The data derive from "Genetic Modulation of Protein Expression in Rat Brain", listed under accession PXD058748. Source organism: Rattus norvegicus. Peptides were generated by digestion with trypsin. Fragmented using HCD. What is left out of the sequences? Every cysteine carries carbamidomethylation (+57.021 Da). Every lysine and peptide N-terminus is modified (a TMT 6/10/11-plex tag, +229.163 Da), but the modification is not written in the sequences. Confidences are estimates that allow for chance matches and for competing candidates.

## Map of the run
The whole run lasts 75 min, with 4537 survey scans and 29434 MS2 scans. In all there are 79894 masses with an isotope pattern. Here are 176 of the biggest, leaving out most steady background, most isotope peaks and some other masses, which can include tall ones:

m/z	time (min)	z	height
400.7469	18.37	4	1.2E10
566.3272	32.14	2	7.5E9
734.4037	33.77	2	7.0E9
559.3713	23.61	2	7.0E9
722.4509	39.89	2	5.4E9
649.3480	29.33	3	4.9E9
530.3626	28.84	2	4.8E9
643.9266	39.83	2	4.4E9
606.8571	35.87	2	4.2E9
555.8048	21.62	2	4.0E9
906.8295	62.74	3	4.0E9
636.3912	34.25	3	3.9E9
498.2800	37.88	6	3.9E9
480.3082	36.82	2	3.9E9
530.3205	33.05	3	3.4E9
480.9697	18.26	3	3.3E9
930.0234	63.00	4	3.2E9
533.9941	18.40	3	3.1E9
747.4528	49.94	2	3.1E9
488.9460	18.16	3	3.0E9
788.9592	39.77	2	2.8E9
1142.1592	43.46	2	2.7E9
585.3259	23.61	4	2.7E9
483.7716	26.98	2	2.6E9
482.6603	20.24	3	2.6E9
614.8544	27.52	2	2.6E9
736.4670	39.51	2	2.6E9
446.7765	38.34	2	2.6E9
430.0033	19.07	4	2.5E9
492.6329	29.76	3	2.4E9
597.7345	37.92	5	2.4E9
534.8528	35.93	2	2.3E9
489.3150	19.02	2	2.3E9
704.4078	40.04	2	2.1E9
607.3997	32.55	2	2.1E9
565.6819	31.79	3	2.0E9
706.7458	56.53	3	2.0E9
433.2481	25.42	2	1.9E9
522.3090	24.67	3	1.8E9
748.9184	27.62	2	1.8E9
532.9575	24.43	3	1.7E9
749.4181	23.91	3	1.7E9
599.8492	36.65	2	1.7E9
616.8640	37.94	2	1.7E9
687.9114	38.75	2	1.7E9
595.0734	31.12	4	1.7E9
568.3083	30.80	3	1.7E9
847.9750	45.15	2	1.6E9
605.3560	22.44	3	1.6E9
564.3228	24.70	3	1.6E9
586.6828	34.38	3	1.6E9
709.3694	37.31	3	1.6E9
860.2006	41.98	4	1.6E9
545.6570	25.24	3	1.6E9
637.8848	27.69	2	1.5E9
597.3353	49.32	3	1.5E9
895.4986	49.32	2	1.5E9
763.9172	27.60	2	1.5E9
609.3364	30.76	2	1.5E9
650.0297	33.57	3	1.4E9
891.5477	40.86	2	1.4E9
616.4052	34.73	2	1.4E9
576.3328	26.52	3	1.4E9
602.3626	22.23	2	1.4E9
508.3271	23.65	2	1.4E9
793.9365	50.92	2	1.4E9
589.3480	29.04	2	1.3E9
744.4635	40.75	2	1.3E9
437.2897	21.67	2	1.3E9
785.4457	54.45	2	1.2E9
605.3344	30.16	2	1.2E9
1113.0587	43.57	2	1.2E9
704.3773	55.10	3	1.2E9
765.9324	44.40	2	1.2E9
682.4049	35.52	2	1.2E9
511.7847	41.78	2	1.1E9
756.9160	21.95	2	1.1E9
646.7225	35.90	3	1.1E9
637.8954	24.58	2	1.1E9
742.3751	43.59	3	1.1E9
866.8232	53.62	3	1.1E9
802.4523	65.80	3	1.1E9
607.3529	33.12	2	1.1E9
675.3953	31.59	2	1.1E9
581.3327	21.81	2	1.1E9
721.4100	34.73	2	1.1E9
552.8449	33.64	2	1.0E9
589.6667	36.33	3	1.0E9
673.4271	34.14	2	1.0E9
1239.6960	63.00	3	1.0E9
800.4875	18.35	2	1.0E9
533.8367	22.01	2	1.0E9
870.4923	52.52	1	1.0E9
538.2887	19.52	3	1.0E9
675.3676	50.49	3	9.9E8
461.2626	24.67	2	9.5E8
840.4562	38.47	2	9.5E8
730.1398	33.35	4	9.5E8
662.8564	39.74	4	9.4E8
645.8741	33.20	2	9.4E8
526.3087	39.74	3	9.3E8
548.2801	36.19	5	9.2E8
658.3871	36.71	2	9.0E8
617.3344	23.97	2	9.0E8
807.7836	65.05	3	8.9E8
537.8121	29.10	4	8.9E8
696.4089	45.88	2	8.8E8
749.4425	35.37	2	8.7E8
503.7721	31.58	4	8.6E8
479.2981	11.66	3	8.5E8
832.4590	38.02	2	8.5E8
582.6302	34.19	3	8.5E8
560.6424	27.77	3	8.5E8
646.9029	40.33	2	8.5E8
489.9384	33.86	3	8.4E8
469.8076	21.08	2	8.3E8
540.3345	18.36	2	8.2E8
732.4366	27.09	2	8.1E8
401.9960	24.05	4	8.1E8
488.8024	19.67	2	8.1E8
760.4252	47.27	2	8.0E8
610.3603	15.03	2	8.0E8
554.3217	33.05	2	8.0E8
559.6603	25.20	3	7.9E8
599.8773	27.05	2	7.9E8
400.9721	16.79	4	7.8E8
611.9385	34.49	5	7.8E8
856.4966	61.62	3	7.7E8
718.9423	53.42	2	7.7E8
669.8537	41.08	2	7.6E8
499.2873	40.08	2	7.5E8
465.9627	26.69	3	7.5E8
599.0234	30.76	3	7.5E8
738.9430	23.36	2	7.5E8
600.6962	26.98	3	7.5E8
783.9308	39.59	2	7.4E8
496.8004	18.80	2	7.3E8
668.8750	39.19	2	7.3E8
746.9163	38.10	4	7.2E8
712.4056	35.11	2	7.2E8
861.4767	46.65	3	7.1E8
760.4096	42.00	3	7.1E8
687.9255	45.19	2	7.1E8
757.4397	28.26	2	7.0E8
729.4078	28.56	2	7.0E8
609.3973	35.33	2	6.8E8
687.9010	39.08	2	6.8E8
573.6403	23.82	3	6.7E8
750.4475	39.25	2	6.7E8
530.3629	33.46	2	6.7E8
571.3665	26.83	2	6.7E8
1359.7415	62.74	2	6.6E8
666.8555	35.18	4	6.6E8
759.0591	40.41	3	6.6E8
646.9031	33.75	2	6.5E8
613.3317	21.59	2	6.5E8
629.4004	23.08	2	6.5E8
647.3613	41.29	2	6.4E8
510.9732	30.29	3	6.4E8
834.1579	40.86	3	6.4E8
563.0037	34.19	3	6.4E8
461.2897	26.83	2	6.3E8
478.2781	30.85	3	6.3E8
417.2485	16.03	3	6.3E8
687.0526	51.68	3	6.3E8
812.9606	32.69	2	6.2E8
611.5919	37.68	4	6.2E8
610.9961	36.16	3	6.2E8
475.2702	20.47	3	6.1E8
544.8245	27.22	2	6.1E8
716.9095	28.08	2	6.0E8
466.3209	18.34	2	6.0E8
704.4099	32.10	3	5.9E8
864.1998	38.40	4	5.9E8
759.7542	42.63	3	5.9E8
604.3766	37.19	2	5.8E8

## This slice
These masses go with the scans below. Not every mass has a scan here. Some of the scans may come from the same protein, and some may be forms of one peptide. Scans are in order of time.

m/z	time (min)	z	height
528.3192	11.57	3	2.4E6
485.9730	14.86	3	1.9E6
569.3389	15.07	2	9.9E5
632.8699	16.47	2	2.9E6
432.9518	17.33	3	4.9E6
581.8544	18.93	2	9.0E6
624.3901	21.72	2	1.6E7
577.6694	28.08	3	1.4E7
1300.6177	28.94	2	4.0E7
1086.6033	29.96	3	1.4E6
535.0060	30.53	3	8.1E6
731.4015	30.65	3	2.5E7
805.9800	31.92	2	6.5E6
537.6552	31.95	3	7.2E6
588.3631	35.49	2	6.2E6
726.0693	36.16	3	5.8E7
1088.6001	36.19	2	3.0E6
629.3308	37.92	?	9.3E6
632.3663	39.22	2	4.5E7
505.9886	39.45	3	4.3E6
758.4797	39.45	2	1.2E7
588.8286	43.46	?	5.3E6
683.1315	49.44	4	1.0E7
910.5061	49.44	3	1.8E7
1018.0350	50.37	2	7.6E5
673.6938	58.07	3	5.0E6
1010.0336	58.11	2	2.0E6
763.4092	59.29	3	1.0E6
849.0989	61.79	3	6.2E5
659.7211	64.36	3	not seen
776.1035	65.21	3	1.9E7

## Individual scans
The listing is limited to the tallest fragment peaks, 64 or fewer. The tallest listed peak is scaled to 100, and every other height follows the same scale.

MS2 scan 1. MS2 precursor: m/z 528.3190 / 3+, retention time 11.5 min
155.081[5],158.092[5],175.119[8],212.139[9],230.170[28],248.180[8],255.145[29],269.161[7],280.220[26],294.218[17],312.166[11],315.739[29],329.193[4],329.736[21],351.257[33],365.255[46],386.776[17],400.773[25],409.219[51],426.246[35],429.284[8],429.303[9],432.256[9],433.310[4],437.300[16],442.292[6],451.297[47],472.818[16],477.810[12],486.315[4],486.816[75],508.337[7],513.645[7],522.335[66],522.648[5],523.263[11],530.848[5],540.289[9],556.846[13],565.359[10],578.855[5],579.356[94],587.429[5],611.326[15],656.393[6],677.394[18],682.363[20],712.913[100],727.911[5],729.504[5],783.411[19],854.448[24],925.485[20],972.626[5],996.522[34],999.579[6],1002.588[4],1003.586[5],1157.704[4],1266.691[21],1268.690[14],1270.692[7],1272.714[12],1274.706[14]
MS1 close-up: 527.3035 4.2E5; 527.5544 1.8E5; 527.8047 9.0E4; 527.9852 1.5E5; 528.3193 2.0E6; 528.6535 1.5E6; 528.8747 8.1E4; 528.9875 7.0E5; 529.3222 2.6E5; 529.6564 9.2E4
Leading candidate: KAAATAANPGPR [99%]
From: Centrosomal protein 170B (Cep170b, D4A1G8)
Assignments:
* 155.08 = PG internal
* 158.09 = y1-NH3
* 175.12 = y1
* 230.17 = cleaved tag
* 255.15 = y2-NH3
* 294.22 = b1++
* 312.17 = y3-NH3
* 329.19 = y3
* 329.74 = b2++
* 365.26 = b3++
* 400.77 = b4++
* 409.22 = y4-NH3
* 426.25 = y4
* 442.29 = b5-H2O++
* 451.30 = b5++
* 477.81 = b6-H2O++
* 486.82 = b6++
* 522.34 = b7++
* 522.65 = precursor-NH3+++
* 523.26 = y5-NH3
* 540.29 = y5
* 579.36 = b8++
* 587.43 = b1
* 611.33 = y6
* 656.39 = b10++
* 682.36 = y7
* 729.50 = b3
* 783.41 = y8
* 854.45 = y9
* 925.49 = y10
* 972.63 = b6
* 996.52 = y11
* 1157.70 = b8

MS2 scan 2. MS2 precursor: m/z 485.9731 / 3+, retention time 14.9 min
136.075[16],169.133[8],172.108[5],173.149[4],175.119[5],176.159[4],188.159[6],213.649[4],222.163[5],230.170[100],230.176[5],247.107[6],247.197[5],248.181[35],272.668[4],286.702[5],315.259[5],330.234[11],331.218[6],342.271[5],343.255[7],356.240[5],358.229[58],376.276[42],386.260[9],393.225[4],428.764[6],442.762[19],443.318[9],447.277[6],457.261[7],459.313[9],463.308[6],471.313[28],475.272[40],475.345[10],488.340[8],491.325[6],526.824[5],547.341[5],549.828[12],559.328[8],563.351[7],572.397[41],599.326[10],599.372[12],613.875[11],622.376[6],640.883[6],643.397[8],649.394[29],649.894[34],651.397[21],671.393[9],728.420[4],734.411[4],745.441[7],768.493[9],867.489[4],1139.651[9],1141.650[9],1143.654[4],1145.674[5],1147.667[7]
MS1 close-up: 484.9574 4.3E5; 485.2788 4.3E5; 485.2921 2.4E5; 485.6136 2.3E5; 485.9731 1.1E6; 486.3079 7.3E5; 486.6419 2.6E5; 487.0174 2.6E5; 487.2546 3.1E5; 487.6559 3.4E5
Leading candidate: TGSPVGRPVK [99%]
From: Protein FAM234B (Fam234b, D3ZWJ9)
Assignments:
* 230.17 = cleaved tag
* 286.70 = y3++
* 331.22 = b1
* 356.24 = y4-NH3++
* 376.28 = y1
* 442.76 = b7++
* 447.28 = a3
* 457.26 = b3-H2O
* 475.27 = b3
* 475.35 = y2
* 491.33 = y7++
* 563.35 = y9++
* 572.40 = y3
* 643.40 = a5
* 671.39 = b5
* 728.42 = b6
* 768.49 = y5-NH3
* 867.49 = b7-NH3

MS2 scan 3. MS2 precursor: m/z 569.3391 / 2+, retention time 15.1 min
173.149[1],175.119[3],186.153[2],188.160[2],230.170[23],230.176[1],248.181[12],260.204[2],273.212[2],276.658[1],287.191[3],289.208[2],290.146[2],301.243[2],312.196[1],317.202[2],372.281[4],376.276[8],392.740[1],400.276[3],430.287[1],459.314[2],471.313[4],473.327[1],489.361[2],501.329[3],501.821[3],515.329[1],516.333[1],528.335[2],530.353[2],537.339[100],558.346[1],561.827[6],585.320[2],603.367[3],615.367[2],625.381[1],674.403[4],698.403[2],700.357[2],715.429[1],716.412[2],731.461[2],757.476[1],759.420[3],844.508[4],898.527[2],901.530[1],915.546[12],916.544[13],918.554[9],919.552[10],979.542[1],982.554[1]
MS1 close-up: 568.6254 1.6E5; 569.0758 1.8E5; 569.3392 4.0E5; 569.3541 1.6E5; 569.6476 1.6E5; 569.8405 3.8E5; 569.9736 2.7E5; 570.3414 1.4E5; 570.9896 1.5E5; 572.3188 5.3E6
Leading candidate: GIASGM[Oxidation]K [90%]
From: Ephrin type-A receptor 3 (Epha3, O08680) (or a close relative)
Assignments:
* 230.17 = cleaved tag
* 287.19 = b1
* 372.28 = a2
* 376.28 = y1
* 400.28 = b2
* 459.31 = y2-CH4SO
* 471.31 = b3
* 516.33 = y3-CH4SO
* 530.35 = a4
* 537.34 = precursor-CH4SO++
* 558.35 = b4
* 603.37 = y4-CH4SO
* 615.37 = b5
* 674.40 = y5-CH4SO
* 698.40 = b6-CH4SO

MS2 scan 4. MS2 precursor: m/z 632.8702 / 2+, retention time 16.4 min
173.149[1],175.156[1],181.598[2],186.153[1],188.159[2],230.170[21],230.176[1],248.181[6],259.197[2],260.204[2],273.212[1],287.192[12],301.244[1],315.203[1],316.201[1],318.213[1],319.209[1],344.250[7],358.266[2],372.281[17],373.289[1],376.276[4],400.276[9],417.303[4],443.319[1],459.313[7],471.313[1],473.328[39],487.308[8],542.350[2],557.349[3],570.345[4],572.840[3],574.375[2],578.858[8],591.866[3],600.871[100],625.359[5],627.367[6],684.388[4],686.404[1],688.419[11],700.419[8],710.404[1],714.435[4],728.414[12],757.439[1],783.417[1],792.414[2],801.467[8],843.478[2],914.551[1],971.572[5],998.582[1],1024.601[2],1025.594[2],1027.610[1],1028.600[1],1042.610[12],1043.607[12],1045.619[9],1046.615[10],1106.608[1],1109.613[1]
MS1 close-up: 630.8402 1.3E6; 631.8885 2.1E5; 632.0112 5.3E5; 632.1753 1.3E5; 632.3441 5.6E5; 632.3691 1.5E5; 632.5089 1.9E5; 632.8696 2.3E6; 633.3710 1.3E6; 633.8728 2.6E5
Leading candidate: GISM[Oxidation]GTPK [99%]
From: Cation-independent mannose-6-phosphate receptor (Igf2r, G3V824)
Assignments:
* 230.17 = cleaved tag
* 259.20 = a1
* 287.19 = b1
* 316.20 = y4++
* 358.27 = y1-H2O
* 372.28 = a2
* 376.28 = y1
* 400.28 = b2
* 459.31 = a3
* 473.33 = y2
* 487.31 = b3
* 557.35 = y3-NH3
* 570.35 = b4-CH4SO
* 574.38 = y3
* 600.87 = precursor-CH4SO++
* 627.37 = b5-CH4SO
* 714.44 = y5-CH4SO
* 728.41 = b6-CH4SO
* 792.41 = b6
* 801.47 = y6-CH4SO
* 914.55 = y7-CH4SO

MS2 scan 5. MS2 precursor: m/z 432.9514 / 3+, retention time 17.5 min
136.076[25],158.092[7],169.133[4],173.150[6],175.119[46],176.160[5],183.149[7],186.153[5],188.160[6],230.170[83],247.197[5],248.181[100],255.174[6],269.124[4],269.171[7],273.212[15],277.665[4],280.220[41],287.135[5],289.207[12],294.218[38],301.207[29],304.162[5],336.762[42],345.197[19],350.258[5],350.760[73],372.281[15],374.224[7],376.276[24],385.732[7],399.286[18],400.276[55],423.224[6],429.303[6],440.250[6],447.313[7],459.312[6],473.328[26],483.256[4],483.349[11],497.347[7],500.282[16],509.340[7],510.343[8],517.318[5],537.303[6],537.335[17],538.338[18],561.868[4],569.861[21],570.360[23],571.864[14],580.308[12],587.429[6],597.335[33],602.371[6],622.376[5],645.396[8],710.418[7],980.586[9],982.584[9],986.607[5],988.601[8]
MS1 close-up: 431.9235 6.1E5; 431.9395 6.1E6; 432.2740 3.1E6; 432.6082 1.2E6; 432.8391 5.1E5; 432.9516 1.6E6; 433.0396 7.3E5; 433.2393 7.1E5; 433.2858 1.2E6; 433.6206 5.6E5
Leading candidate: KLPPVER [99%]
From: Transmembrane protein 143 (Tmem143, D3ZSD8)
Assignments:
* 158.09 = y1-NH3
* 175.12 = y1
* 230.17 = cleaved tag
* 287.14 = y2-NH3
* 294.22 = b1++
* 304.16 = y2
* 350.76 = b2++
* 399.29 = b3++
* 423.22 = PPVE internal
* 483.26 = y4-NH3
* 497.35 = b5++
* 500.28 = y4
* 561.87 = b6++
* 580.31 = y5-NH3
* 587.43 = b1
* 597.34 = y5
* 710.42 = y6

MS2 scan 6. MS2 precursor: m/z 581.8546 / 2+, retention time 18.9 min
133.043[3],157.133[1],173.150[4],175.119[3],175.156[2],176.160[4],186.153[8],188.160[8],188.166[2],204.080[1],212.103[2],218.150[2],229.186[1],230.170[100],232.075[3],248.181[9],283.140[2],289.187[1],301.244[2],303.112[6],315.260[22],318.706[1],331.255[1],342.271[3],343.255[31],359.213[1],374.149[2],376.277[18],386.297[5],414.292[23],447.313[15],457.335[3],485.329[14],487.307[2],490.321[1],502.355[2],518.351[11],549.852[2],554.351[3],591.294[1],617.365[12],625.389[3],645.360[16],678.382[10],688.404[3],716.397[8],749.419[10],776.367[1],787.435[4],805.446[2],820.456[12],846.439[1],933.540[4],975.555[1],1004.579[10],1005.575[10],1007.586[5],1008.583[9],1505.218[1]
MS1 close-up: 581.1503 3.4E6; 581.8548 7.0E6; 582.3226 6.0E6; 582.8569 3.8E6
Leading candidate: LAACAAK [99%]
From: Proline-rich coiled-coil 2B (Prrc2b, D3ZZ51)
Assignments:
* 133.04 = C(cam) immonium
* 204.08 = AC-CO internal
* 230.17 = cleaved tag
* 232.08 = AC internal
* 303.11 = AAC internal
* 315.26 = a1
* 343.26 = b1
* 374.15 = AACA internal
* 376.28 = y1
* 386.30 = a2
* 414.29 = b2
* 447.31 = y2
* 457.34 = a3
* 485.33 = b3
* 518.35 = y3
* 617.37 = a4
* 645.36 = b4
* 678.38 = y4
* 688.40 = a5
* 716.40 = b5
* 749.42 = y5
* 787.44 = b6
* 820.46 = y6

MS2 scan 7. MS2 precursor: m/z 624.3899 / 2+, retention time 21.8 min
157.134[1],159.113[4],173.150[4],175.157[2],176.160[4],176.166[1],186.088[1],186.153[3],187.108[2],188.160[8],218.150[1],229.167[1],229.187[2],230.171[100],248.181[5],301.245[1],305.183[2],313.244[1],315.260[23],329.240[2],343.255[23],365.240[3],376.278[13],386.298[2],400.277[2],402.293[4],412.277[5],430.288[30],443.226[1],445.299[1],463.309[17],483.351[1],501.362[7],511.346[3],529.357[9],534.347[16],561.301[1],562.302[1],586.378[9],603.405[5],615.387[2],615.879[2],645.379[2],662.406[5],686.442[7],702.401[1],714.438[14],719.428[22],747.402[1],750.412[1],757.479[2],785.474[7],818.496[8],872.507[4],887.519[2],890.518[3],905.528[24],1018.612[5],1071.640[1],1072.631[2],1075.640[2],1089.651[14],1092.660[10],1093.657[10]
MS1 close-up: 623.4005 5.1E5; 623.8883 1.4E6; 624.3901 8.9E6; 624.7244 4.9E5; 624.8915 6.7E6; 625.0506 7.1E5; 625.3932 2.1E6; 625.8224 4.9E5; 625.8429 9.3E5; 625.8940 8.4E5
Leading candidate: ISVGQASK [99%]
From: Cation-independent mannose-6-phosphate receptor (Igf2r, G3V824)
Assignments:
* 159.11 = SV-CO internal
* 186.09 = GQ internal
* 187.11 = SV internal
* 230.17 = cleaved tag
* 315.26 = a1
* 343.26 = b1
* 376.28 = y1
* 402.29 = a2
* 412.28 = b2-H2O
* 430.29 = b2
* 445.30 = y2-H2O
* 463.31 = y2
* 501.36 = a3
* 511.35 = b3-H2O
* 529.36 = b3
* 534.35 = y3
* 586.38 = b4
* 615.39 = precursor-H2O++
* 615.88 = precursor-NH3++
* 645.38 = y4-NH3
* 662.41 = y4
* 686.44 = a5
* 702.40 = y5-NH3
* 714.44 = b5
* 719.43 = y5
* 757.48 = a6
* 785.47 = b6
* 818.50 = y6
* 872.51 = b7
* 887.52 = y7-H2O
* 905.53 = y7

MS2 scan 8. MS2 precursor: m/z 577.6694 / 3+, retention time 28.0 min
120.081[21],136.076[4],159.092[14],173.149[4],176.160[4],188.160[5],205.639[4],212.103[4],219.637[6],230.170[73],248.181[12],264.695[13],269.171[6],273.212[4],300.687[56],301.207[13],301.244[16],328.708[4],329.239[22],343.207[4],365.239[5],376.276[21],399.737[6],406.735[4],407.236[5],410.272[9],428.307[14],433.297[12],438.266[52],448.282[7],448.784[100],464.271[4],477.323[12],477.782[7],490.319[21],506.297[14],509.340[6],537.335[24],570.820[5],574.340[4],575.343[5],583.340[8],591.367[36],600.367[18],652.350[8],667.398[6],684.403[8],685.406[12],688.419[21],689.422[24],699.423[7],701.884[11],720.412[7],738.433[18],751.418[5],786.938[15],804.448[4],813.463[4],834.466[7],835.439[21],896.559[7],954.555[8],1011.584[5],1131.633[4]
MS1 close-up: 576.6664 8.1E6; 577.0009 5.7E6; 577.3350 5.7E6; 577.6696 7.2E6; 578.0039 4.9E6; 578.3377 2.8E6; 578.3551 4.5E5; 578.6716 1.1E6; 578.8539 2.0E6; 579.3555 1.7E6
Leading candidate: RVDPTVGWTGGK [98%]
From: Cleavage and polyadenylation specific factor 1 (Cpsf1, A0A0G2JYV2)
Assignments:
* 159.09 = W immonium
* 230.17 = cleaved tag
* 300.69 = b3++
* 376.28 = y1
* 399.74 = b5++
* 433.30 = y2
* 477.78 = b7++
* 490.32 = y3
* 570.82 = b8++
* 574.34 = y4-NH3
* 583.34 = b3-NH3
* 591.37 = y4
* 600.37 = b3
* 834.47 = y6
* 954.56 = b7
* 1131.63 = y9

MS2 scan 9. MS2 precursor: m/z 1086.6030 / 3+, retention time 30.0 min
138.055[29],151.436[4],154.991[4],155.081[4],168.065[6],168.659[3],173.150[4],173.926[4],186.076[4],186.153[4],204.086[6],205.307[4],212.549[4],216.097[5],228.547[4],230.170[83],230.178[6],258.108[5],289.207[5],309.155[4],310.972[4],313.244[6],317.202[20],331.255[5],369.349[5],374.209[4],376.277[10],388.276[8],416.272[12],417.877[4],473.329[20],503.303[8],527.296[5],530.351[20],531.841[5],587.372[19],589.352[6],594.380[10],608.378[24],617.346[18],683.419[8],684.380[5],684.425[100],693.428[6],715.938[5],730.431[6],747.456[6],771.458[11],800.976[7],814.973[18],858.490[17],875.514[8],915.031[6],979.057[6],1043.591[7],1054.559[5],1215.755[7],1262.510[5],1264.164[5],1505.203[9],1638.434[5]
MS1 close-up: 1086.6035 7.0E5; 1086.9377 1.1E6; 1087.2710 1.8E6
Leading candidate: SVSNLQKPTQSISQENTSSVPGGPK [99%]
From: Proline-rich coiled-coil 2B (Prrc2b, D3ZZ51)
Assignments:
* 155.08 = PG internal
* 216.10 = QS internal
* 230.17 = cleaved tag
* 258.11 = QE internal
* 289.21 = a1
* 309.16 = PGGP internal
* 317.20 = b1
* 376.28 = y1
* 388.28 = a2
* 416.27 = b2
* 473.33 = y2
* 503.30 = b3
* 530.35 = y3
* 587.37 = y4
* 589.35 = a4
* 608.38 = b7++
* 617.35 = b4
* 684.43 = y5
* 730.43 = b5
* 771.46 = b10++
* 814.97 = b11++
* 858.49 = b6
* 915.03 = b13++
* 979.06 = b14++
* 1043.59 = b15++
* 1215.76 = b7

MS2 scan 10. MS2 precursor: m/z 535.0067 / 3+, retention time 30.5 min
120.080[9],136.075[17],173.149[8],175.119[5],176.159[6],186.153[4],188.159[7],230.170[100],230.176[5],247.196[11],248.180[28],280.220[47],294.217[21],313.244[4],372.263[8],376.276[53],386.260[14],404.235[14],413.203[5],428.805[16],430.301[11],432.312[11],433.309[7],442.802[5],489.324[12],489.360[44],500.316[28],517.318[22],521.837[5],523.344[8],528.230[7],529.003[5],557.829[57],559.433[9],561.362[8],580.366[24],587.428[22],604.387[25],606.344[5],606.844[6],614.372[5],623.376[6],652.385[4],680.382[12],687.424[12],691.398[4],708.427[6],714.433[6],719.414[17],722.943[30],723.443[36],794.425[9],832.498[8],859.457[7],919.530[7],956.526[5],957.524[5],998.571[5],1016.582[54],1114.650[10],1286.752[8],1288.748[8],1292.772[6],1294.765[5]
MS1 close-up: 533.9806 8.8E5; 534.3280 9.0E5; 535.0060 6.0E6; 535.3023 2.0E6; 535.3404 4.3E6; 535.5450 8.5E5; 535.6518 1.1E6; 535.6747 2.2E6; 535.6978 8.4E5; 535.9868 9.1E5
Leading candidate: KPSLDDLK [99%]
From: Probable E3 ubiquitin-protein ligase HERC4 (Herc4, Q5PQN1)
Assignments:
* 230.17 = cleaved tag
* 294.22 = b1++
* 376.28 = y1
* 386.26 = b3++
* 413.20 = PSLD internal
* 442.80 = b4++
* 489.36 = y2
* 500.32 = b5++
* 528.23 = PSLDD internal
* 529.00 = precursor-H2O+++
* 557.83 = b6++
* 559.43 = a1
* 587.43 = b1
* 604.39 = y3
* 614.37 = b7++
* 719.41 = y4
* 832.50 = y5
* 919.53 = y6
* 998.57 = y7-H2O
* 1016.58 = y7
* 1114.65 = b6

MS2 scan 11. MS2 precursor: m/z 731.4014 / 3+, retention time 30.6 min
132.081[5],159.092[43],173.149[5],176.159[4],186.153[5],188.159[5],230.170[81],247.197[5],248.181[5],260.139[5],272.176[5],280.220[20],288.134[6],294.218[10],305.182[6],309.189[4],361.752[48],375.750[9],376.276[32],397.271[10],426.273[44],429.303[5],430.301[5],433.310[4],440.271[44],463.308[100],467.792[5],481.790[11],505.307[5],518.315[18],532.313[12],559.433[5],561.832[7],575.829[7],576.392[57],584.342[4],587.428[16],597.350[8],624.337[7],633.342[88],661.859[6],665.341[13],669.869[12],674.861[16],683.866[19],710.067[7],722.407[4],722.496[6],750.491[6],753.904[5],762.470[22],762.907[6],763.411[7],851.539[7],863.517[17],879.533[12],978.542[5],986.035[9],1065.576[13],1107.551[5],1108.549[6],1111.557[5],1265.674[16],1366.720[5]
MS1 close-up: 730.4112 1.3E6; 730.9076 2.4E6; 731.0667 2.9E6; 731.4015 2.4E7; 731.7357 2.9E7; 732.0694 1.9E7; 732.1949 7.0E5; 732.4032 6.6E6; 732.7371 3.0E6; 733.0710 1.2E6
Leading candidate: KYEM[Oxidation]TSDTWISK [99%]
From: Dipeptidyl peptidase like 10 (Dpp10, A0ABK0L8T6)
Assignments:
* 159.09 = W immonium
* 230.17 = cleaved tag
* 260.14 = TW-CO internal
* 288.13 = TW internal
* 294.22 = b1++
* 375.75 = b2++
* 376.28 = y1
* 440.27 = b3++
* 463.31 = y2
* 559.43 = a1
* 576.39 = y3
* 587.43 = b1
* 665.34 = b7++
* 710.07 = precursor-CH4SO+++
* 722.50 = a2
* 750.49 = b2
* 762.47 = y4
* 851.54 = a3
* 863.52 = y5
* 879.53 = b3
* 978.54 = y6
* 1065.58 = y7
* 1265.67 = b7-CH4SO
* 1366.72 = b8-CH4SO

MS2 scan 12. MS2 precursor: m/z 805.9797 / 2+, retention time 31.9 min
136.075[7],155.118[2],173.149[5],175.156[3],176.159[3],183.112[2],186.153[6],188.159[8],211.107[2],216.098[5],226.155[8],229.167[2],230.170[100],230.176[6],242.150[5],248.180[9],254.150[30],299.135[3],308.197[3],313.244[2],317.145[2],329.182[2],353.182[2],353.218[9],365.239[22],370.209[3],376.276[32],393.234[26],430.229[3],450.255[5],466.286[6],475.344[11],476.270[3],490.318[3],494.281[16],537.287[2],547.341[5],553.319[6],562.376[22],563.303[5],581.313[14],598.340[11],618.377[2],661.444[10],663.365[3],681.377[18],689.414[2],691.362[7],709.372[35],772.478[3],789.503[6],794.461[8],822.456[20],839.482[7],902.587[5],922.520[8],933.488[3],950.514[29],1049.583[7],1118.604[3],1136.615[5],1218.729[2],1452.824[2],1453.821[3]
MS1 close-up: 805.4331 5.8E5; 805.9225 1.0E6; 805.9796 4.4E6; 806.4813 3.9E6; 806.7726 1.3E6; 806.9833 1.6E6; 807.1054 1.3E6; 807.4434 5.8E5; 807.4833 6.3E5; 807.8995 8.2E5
Leading candidate: YTSQLQVSVK [99%]
From: Centrosomal protein 170B (Cep170b, D4A1G8)
Assignments:
* 136.08 = Y immonium
* 216.10 = SQ internal
* 230.17 = cleaved tag
* 242.15 = QL internal
* 299.14 = TSQ-H2O internal
* 317.15 = TSQ internal
* 329.18 = SQL internal
* 365.24 = a1
* 370.21 = QLQ internal
* 376.28 = y1
* 393.23 = b1
* 430.23 = TSQL internal
* 466.29 = a2
* 475.34 = y2
* 476.27 = b2-H2O
* 494.28 = b2
* 553.32 = a3
* 562.38 = y3
* 563.30 = b3-H2O
* 581.31 = b3
* 661.44 = y4
* 681.38 = a4
* 691.36 = b4-H2O
* 709.37 = b4
* 772.48 = y5-NH3
* 789.50 = y5
* 794.46 = a5
* 822.46 = b5
* 902.59 = y6
* 922.52 = a6
* 933.49 = b6-NH3
* 950.51 = b6
* 1049.58 = b7
* 1118.60 = b8-H2O
* 1136.62 = b8
* 1218.73 = y9

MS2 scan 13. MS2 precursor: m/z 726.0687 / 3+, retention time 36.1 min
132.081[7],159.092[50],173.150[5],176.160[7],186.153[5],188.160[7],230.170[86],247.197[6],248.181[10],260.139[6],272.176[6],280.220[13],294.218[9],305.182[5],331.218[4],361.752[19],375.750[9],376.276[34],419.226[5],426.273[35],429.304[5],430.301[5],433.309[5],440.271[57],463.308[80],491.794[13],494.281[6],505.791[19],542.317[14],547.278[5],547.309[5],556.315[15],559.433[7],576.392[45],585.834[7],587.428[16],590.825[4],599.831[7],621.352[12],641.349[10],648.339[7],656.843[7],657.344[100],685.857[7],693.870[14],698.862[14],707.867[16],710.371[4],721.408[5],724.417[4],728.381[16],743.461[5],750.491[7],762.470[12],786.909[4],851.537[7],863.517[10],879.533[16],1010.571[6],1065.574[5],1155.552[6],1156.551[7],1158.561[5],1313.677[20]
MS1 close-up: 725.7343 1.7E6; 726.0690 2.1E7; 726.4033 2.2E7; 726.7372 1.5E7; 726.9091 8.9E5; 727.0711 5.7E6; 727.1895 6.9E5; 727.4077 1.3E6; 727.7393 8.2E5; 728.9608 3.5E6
Compared with scan 11, this peptide measures about 16.00 Da lighter. Shared peaks include scan 11's b3, b3++, y1, y2, y3, y4, y5 and y7. Moved by the same mass, divided by the ion's charge: scan 11's b7++ to 657.34.
Leading candidate: KYEMTSDTWISK [99%]
From: Dipeptidyl peptidase like 10 (Dpp10, A0ABK0L8T6)
Assignments:
* 159.09 = W immonium
* 230.17 = cleaved tag
* 294.22 = b1++
* 375.75 = b2++
* 376.28 = y1
* 440.27 = b3++
* 463.31 = y2
* 505.79 = b4++
* 547.31 = b5-H2O++
* 556.32 = b5++
* 559.43 = a1
* 576.39 = y3
* 587.43 = b1
* 590.83 = b6-H2O++
* 599.83 = b6++
* 648.34 = b7-H2O++
* 657.34 = b7++
* 698.86 = b8-H2O++
* 707.87 = b8++
* 750.49 = b2
* 762.47 = y4
* 851.54 = a3
* 863.52 = y5
* 879.53 = b3
* 1010.57 = b4
* 1065.57 = y7
* 1313.68 = b7

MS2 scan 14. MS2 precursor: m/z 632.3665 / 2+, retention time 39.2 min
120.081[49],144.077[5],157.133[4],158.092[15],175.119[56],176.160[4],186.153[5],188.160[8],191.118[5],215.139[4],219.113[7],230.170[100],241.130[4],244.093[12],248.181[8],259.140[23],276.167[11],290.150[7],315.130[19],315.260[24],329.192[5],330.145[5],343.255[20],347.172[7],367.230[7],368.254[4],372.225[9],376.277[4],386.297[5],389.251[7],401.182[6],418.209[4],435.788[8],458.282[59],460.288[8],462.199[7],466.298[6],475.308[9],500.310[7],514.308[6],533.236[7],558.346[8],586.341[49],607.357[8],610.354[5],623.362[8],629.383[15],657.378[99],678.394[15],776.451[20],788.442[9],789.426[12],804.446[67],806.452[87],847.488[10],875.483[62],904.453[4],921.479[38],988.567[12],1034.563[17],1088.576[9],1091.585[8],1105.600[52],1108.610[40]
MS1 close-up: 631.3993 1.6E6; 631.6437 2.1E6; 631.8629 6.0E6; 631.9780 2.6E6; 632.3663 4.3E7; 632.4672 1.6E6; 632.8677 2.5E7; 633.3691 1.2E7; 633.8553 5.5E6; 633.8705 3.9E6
Leading candidate: IDQAFALTR [99%]
From: Cysteine sulfinic acid decarboxylase (Csad, Q64611)
Assignments:
* 120.08 = F immonium
* 158.09 = y1-NH3
* 175.12 = y1
* 191.12 = AF-CO internal
* 215.14 = LT internal
* 219.11 = AF internal
* 230.17 = cleaved tag
* 244.09 = DQ internal
* 259.14 = y2-NH3
* 276.17 = y2
* 290.15 = AFA internal
* 315.13 = DQA internal
* 315.26 = a1
* 343.26 = b1
* 347.17 = QAF internal
* 372.23 = y3-NH3
* 389.25 = y3
* 418.21 = QAFA internal
* 458.28 = b2
* 460.29 = y4
* 462.20 = DQAF internal
* 558.35 = a3
* 586.34 = b3
* 607.36 = y5
* 623.36 = precursor-H2O++
* 629.38 = a4
* 657.38 = b4
* 678.39 = y6
* 776.45 = a5
* 788.44 = y7-H2O
* 789.43 = y7-NH3
* 804.45 = b5
* 806.45 = y7
* 847.49 = a6
* 875.48 = b6
* 904.45 = y8-NH3
* 921.48 = y8
* 988.57 = b7

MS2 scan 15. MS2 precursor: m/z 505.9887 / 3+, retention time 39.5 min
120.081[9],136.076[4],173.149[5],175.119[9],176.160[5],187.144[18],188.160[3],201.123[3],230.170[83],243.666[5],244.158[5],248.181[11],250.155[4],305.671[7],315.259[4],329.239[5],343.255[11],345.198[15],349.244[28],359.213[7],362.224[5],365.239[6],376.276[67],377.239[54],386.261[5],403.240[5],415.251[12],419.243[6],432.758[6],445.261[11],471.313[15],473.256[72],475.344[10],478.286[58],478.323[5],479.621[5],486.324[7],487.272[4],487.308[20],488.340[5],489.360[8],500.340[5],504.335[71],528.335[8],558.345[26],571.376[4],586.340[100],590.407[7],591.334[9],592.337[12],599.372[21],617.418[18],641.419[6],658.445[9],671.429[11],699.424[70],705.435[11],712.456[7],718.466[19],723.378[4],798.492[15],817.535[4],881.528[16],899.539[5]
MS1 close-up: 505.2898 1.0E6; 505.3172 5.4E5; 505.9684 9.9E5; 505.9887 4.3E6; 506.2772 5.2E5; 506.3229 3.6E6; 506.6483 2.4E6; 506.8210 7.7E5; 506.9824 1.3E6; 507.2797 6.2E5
Leading candidate: DQLLVTIQK [99%]
From: Transient receptor potential cation channel subfamily M member 3 (Trpm3, A0A8I6ALW5)
Assignments:
* 201.12 = VT internal
* 230.17 = cleaved tag
* 244.16 = y2-NH3++
* 345.20 = b1
* 376.28 = y1
* 445.26 = a2
* 473.26 = b2
* 486.32 = y2-H2O
* 487.31 = y2-NH3
* 504.34 = y2
* 558.35 = a3
* 586.34 = b3
* 617.42 = y3
* 671.43 = a4
* 699.42 = b4
* 718.47 = y4
* 798.49 = b5
* 817.54 = y5
* 881.53 = b6-H2O
* 899.54 = b6

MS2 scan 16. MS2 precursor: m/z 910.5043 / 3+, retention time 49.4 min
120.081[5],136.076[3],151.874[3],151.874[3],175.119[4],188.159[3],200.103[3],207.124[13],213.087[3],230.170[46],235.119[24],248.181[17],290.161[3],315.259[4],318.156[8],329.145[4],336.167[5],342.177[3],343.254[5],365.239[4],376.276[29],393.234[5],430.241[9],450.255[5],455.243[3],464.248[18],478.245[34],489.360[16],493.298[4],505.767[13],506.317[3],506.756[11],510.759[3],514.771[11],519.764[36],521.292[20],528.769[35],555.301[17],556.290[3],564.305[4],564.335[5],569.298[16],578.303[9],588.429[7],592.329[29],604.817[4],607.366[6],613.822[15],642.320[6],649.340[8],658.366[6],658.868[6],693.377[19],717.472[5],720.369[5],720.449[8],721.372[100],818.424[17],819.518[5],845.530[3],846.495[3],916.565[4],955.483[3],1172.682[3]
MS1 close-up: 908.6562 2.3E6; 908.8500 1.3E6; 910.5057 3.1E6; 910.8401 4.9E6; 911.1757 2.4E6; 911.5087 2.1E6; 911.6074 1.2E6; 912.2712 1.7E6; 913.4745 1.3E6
Leading candidate: YGAAEPHTVAAFLGGAAAQEVIK [99%]
From: NEDD8-activating enzyme E1 regulatory subunit (Nae1, Q9Z1A5)
Assignments:
* 120.08 = F immonium
* 136.08 = Y immonium
* 200.10 = AQ internal
* 207.12 = PH-CO internal
* 230.17 = cleaved tag
* 235.12 = PH internal
* 318.16 = PHT-H2O internal
* 329.15 = AQE internal
* 336.17 = PHT internal
* 342.18 = AAAQ internal
* 365.24 = a1
* 376.28 = y1
* 393.23 = b1
* 450.26 = b2
* 478.25 = b7++
* 489.36 = y2
* 493.30 = a3
* 519.76 = b8-H2O++
* 521.29 = b3
* 528.77 = b8++
* 564.34 = a4
* 569.30 = b9-H2O++
* 578.30 = b9++
* 588.43 = y3
* 592.33 = b4
* 604.82 = b10-H2O++
* 613.82 = b10++
* 649.34 = b11++
* 693.38 = a5
* 717.47 = y4
* 721.37 = b5
* 818.42 = b6
* 845.53 = y5
* 916.57 = y6
* 955.48 = b7
* 1172.68 = y10

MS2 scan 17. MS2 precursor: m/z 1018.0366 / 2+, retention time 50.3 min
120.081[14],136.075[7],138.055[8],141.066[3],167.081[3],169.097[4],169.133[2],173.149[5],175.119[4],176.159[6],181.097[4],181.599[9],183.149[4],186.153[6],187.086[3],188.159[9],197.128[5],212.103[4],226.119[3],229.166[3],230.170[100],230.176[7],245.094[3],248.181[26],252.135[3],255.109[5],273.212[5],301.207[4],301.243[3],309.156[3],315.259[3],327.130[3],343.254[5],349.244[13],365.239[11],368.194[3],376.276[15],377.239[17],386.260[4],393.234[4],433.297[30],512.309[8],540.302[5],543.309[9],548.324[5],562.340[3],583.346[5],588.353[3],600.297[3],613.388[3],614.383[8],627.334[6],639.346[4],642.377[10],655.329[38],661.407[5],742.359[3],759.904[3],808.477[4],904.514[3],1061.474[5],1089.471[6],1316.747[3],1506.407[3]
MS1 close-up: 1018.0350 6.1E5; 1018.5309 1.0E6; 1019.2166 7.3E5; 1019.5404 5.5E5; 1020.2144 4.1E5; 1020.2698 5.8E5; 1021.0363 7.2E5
Leading candidate: FYDPM[Oxidation]AGTVFLDGK [99%]
From: P-type phospholipid transporter (Abcb1a, A0A9K3Y745)
Assignments:
* 120.08 = F immonium
* 136.08 = Y immonium
* 230.17 = cleaved tag
* 349.24 = a1
* 376.28 = y1
* 377.24 = b1
* 433.30 = y2
* 512.31 = a2
* 540.30 = b2
* 548.32 = y3
* 627.33 = a3
* 655.33 = b3
* 661.41 = y4
* 808.48 = y5
* 1316.75 = y11-CH4SO

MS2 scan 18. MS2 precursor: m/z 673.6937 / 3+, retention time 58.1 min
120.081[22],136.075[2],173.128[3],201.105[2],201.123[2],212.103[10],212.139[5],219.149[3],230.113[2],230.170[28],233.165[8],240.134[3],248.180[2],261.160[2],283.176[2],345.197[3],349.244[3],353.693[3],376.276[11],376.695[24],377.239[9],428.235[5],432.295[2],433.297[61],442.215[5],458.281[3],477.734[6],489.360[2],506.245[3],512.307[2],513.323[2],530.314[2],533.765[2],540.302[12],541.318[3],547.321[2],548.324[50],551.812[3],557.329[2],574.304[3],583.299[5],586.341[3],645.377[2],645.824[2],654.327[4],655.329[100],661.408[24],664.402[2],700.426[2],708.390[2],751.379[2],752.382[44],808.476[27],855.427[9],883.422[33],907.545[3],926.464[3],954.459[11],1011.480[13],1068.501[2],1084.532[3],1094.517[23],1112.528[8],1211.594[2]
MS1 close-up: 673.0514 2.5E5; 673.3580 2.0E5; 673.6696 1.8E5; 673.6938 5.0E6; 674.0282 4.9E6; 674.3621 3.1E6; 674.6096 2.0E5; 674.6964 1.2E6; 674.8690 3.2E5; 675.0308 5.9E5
Compared with scan 17, this peptide measures about 16.00 Da lighter. Recurring here: that scan's b1, b2, b3, y1, y2, y3, y4 and y5.
Leading candidate: FYDPMAGTVFLDGK [99%]
From: P-type phospholipid transporter (Abcb1a, A0A9K3Y745)
Assignments:
* 120.08 = F immonium
* 136.08 = Y immonium
* 173.13 = TV-CO internal
* 201.12 = TV internal
* 212.10 = AGT-H2O internal
* 230.11 = AGT internal
* 230.17 = cleaved tag
* 233.17 = FL-CO internal
* 261.16 = FL internal
* 349.24 = a1
* 376.28 = y1
* 377.24 = b1
* 433.30 = y2
* 512.31 = a2
* 530.31 = y3-H2O
* 540.30 = b2
* 548.32 = y3
* 655.33 = b3
* 661.41 = y4
* 752.38 = b4
* 808.48 = y5
* 855.43 = a5
* 883.42 = b5
* 907.55 = y6
* 926.46 = a6
* 954.46 = b6
* 1011.48 = b7
* 1084.53 = a8
* 1094.52 = b8-H2O
* 1112.53 = b8
* 1211.59 = b9

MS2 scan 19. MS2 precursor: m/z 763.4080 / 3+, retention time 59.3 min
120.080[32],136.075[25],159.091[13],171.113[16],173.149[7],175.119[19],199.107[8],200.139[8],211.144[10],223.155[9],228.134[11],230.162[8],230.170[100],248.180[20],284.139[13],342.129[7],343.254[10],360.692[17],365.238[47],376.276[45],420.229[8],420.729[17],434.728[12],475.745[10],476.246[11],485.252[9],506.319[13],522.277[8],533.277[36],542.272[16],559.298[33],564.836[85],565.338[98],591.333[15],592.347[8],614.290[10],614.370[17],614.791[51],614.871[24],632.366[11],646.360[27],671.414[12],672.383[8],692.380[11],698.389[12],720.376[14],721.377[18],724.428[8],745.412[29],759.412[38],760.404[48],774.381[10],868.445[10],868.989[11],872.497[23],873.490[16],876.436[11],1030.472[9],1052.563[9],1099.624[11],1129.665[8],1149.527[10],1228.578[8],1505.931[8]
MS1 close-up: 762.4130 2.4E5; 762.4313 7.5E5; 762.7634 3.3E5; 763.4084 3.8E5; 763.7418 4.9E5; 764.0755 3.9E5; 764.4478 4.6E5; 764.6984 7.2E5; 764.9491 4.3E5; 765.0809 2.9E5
Leading candidate: SSELNLNSDGGLLSLPWTR [99%]
From: Poly (ADP-ribose) polymerase family, member 9 (Parp9, A0A8I6AD67)
Assignments:
* 159.09 = W immonium
* 175.12 = y1
* 228.13 = GGL internal
* 230.17 = cleaved tag
* 533.28 = b3
* 542.27 = y4-NH3
* 559.30 = y4
* 646.36 = b4
* 672.38 = y5
* 759.41 = y6
* 760.40 = b5
* 872.50 = y7
* 873.49 = b6
* 1099.62 = y10

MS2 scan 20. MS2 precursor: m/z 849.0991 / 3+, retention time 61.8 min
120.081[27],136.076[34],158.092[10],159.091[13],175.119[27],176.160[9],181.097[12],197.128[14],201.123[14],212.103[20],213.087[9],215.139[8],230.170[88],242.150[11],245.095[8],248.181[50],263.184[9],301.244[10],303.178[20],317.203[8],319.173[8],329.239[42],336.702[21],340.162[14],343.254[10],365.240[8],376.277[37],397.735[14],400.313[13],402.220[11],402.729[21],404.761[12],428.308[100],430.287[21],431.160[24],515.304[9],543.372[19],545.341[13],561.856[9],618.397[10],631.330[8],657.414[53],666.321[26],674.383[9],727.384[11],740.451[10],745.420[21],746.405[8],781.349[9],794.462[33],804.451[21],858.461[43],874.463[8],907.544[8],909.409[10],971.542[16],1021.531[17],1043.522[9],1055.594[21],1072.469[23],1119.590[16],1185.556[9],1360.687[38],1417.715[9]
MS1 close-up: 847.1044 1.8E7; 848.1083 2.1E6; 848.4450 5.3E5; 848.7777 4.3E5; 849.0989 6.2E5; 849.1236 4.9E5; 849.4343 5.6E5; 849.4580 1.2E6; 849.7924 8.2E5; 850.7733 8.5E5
Leading candidate: SLLNM[Oxidation]LSDLQIYQDSFEQR [99%]
From: Cullin-4B (Cul4b, A6JMK5)
Assignments:
* 120.08 = F immonium
* 136.08 = Y immonium
* 158.09 = y1-NH3
* 175.12 = y1
* 230.17 = cleaved tag
* 303.18 = y2
* 317.20 = b1
* 430.29 = b2
* 543.37 = b3
* 657.41 = b4
* 666.32 = y5
* 740.45 = b5-CH4SO
* 781.35 = y6
* 804.45 = b5
* 909.41 = y7
* 1055.59 = b8-CH4SO
* 1072.47 = y8
* 1119.59 = b8
* 1185.56 = y9
Likely co-fragmented peptide: VVPM[Oxidation]ADIITPNQFEAELLSGR, charge 3, m/z 849.12; its peaks: y3 319.17, b2 428.31, y5 545.34, y6 674.38, y7 745.42, b6 858.46, y8 874.46, b7 971.54, y9 1021.53, y12 1360.69

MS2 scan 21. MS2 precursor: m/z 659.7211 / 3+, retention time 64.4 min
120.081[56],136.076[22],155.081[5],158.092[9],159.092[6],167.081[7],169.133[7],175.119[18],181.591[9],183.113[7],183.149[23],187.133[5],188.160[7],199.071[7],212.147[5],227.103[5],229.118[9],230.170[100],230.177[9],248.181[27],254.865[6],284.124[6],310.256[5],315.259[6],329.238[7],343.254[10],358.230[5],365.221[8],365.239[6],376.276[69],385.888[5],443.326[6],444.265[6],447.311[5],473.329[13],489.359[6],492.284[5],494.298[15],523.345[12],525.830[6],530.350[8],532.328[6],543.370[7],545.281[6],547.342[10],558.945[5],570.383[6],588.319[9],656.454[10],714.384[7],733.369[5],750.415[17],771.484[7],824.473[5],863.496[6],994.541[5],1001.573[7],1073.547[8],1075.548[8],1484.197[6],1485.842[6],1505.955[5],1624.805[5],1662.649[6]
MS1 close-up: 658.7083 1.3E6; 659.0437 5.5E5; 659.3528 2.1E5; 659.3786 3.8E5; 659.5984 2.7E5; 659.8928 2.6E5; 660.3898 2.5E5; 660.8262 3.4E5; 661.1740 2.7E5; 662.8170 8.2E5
Leading candidate: VTLIDTELLAEYVIR [90%]
From: protein-tyrosine-phosphatase (Ptprm, A0A0G2K8V0)
Assignments:
* 136.08 = Y immonium
* 158.09 = y1-NH3
* 175.12 = y1
* 230.17 = cleaved tag
* 329.24 = b1
* 532.33 = y4-H2O
* 543.37 = b3
* 656.45 = b4
* 750.42 = y6
* 771.48 = b5
* 863.50 = y7
* 1001.57 = b7

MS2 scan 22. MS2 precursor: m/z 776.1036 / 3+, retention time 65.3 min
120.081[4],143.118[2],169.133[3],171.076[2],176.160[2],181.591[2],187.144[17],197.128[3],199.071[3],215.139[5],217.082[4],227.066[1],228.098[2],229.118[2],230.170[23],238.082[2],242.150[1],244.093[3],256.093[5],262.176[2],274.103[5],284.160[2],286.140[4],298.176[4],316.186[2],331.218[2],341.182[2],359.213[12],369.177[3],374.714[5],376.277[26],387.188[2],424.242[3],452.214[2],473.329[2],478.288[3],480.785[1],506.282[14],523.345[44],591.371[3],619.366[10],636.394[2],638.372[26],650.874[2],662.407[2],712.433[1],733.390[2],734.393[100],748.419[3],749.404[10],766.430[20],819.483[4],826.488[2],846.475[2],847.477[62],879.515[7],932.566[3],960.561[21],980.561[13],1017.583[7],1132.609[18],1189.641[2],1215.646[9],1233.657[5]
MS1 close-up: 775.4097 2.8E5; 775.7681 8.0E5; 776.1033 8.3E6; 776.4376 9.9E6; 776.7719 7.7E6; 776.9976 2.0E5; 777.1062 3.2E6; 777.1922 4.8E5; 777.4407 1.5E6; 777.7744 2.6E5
Leading candidate: EFLDLLGDTITLQDFK [99%]
From: RAP1 GTPase activating protein 2 (Rap1gap2, A0A8I6AMZ1)
Assignments:
* 120.08 = F immonium
* 187.14 = TI-CO internal
* 197.13 = TI-H2O internal
* 199.07 = DT-H2O internal
* 215.14 = TI internal
* 217.08 = DT internal
* 229.12 = LD internal
* 230.17 = cleaved tag
* 242.15 = LQ internal
* 244.09 = QD internal
* 256.09 = GDT-H2O internal
* 262.18 = y2++
* 274.10 = GDT internal
* 286.14 = LGD internal
* 298.18 = TIT-H2O internal
* 316.19 = TIT internal
* 331.22 = a1
* 359.21 = b1
* 374.71 = y4-H2O++
* 376.28 = y1
* 387.19 = LGDT internal
* 478.29 = a2
* 506.28 = b2
* 523.35 = y2
* 591.37 = a3
* 619.37 = b3
* 638.37 = y3
* 734.39 = b4
* 748.42 = y4-H2O
* 749.40 = y4-NH3
* 766.43 = y4
* 819.48 = a5
* 847.48 = b5
* 879.52 = y5
* 932.57 = a6
* 960.56 = b6
* 980.56 = y6
* 1017.58 = b7
* 1132.61 = b8
* 1215.65 = b9-H2O
* 1233.66 = b9

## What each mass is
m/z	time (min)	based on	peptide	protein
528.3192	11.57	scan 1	KAAATAANPGPR	Cep170b
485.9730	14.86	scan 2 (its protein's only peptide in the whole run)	TGSPVGRPVK	Fam234b (rests on one peptide)
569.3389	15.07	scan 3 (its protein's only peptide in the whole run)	GIASGM[Oxidation]K	Epha3 (or a close relative) (rests on one peptide)
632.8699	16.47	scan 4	GISM[Oxidation]GTPK	Igf2r
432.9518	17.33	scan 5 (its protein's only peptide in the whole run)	KLPPVER	Tmem143 (rests on one peptide)
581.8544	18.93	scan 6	LAACAAK	Prrc2b
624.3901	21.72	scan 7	ISVGQASK	Igf2r
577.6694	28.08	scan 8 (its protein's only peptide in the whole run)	RVDPTVGWTGGK	Cpsf1 (rests on one peptide)
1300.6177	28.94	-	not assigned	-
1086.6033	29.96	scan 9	SVSNLQKPTQSISQENTSSVPGGPK	Prrc2b
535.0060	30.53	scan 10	KPSLDDLK	Herc4
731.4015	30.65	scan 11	KYEM[Oxidation]TSDTWISK	Dpp10
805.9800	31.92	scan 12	YTSQLQVSVK	Cep170b
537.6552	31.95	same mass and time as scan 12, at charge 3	YTSQLQVSVK	Cep170b
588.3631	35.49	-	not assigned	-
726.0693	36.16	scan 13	KYEMTSDTWISK	Dpp10
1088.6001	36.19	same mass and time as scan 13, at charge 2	KYEMTSDTWISK	Dpp10
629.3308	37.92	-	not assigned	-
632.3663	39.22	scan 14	IDQAFALTR	Csad
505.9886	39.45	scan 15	DQLLVTIQK	Trpm3
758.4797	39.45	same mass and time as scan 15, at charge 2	DQLLVTIQK	Trpm3
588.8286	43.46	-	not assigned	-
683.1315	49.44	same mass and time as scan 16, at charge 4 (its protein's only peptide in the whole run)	YGAAEPHTVAAFLGGAAAQEVIK	Nae1 (rests on one peptide)
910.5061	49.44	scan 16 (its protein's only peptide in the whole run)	YGAAEPHTVAAFLGGAAAQEVIK	Nae1 (rests on one peptide)
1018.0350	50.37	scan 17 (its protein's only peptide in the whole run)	FYDPM[Oxidation]AGTVFLDGK	Abcb1a (rests on one peptide)
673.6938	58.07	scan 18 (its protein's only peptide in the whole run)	FYDPMAGTVFLDGK	Abcb1a (rests on one peptide)
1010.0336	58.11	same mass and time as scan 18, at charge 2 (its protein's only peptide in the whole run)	FYDPMAGTVFLDGK	Abcb1a (rests on one peptide)
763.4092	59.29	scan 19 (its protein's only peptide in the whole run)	SSELNLNSDGGLLSLPWTR	Parp9 (rests on one peptide)
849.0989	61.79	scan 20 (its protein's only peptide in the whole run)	SLLNM[Oxidation]LSDLQIYQDSFEQR	Cul4b (rests on one peptide)
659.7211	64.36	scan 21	VTLIDTELLAEYVIR	Ptprm
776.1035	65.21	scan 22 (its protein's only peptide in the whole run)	EFLDLLGDTITLQDFK	Rap1gap2 (rests on one peptide)

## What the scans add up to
- Scans 1 and 12: 2 peptides of Centrosomal protein 170B (Cep170b, D4A1G8). These scans cover residues 115-124 and 1207-1218 of its 1575 residues.
- Scans 4 and 7: 2 peptides of Cation-independent mannose-6-phosphate receptor (Igf2r, G3V824). These scans cover residues 1563-1570 and 1760-1767 of its 2481 residues.
- Scans 6 and 9: 2 peptides of Proline-rich coiled-coil 2B (Prrc2b, D3ZZ51). These scans cover residues 118-142 and 521-527 of its 2240 residues.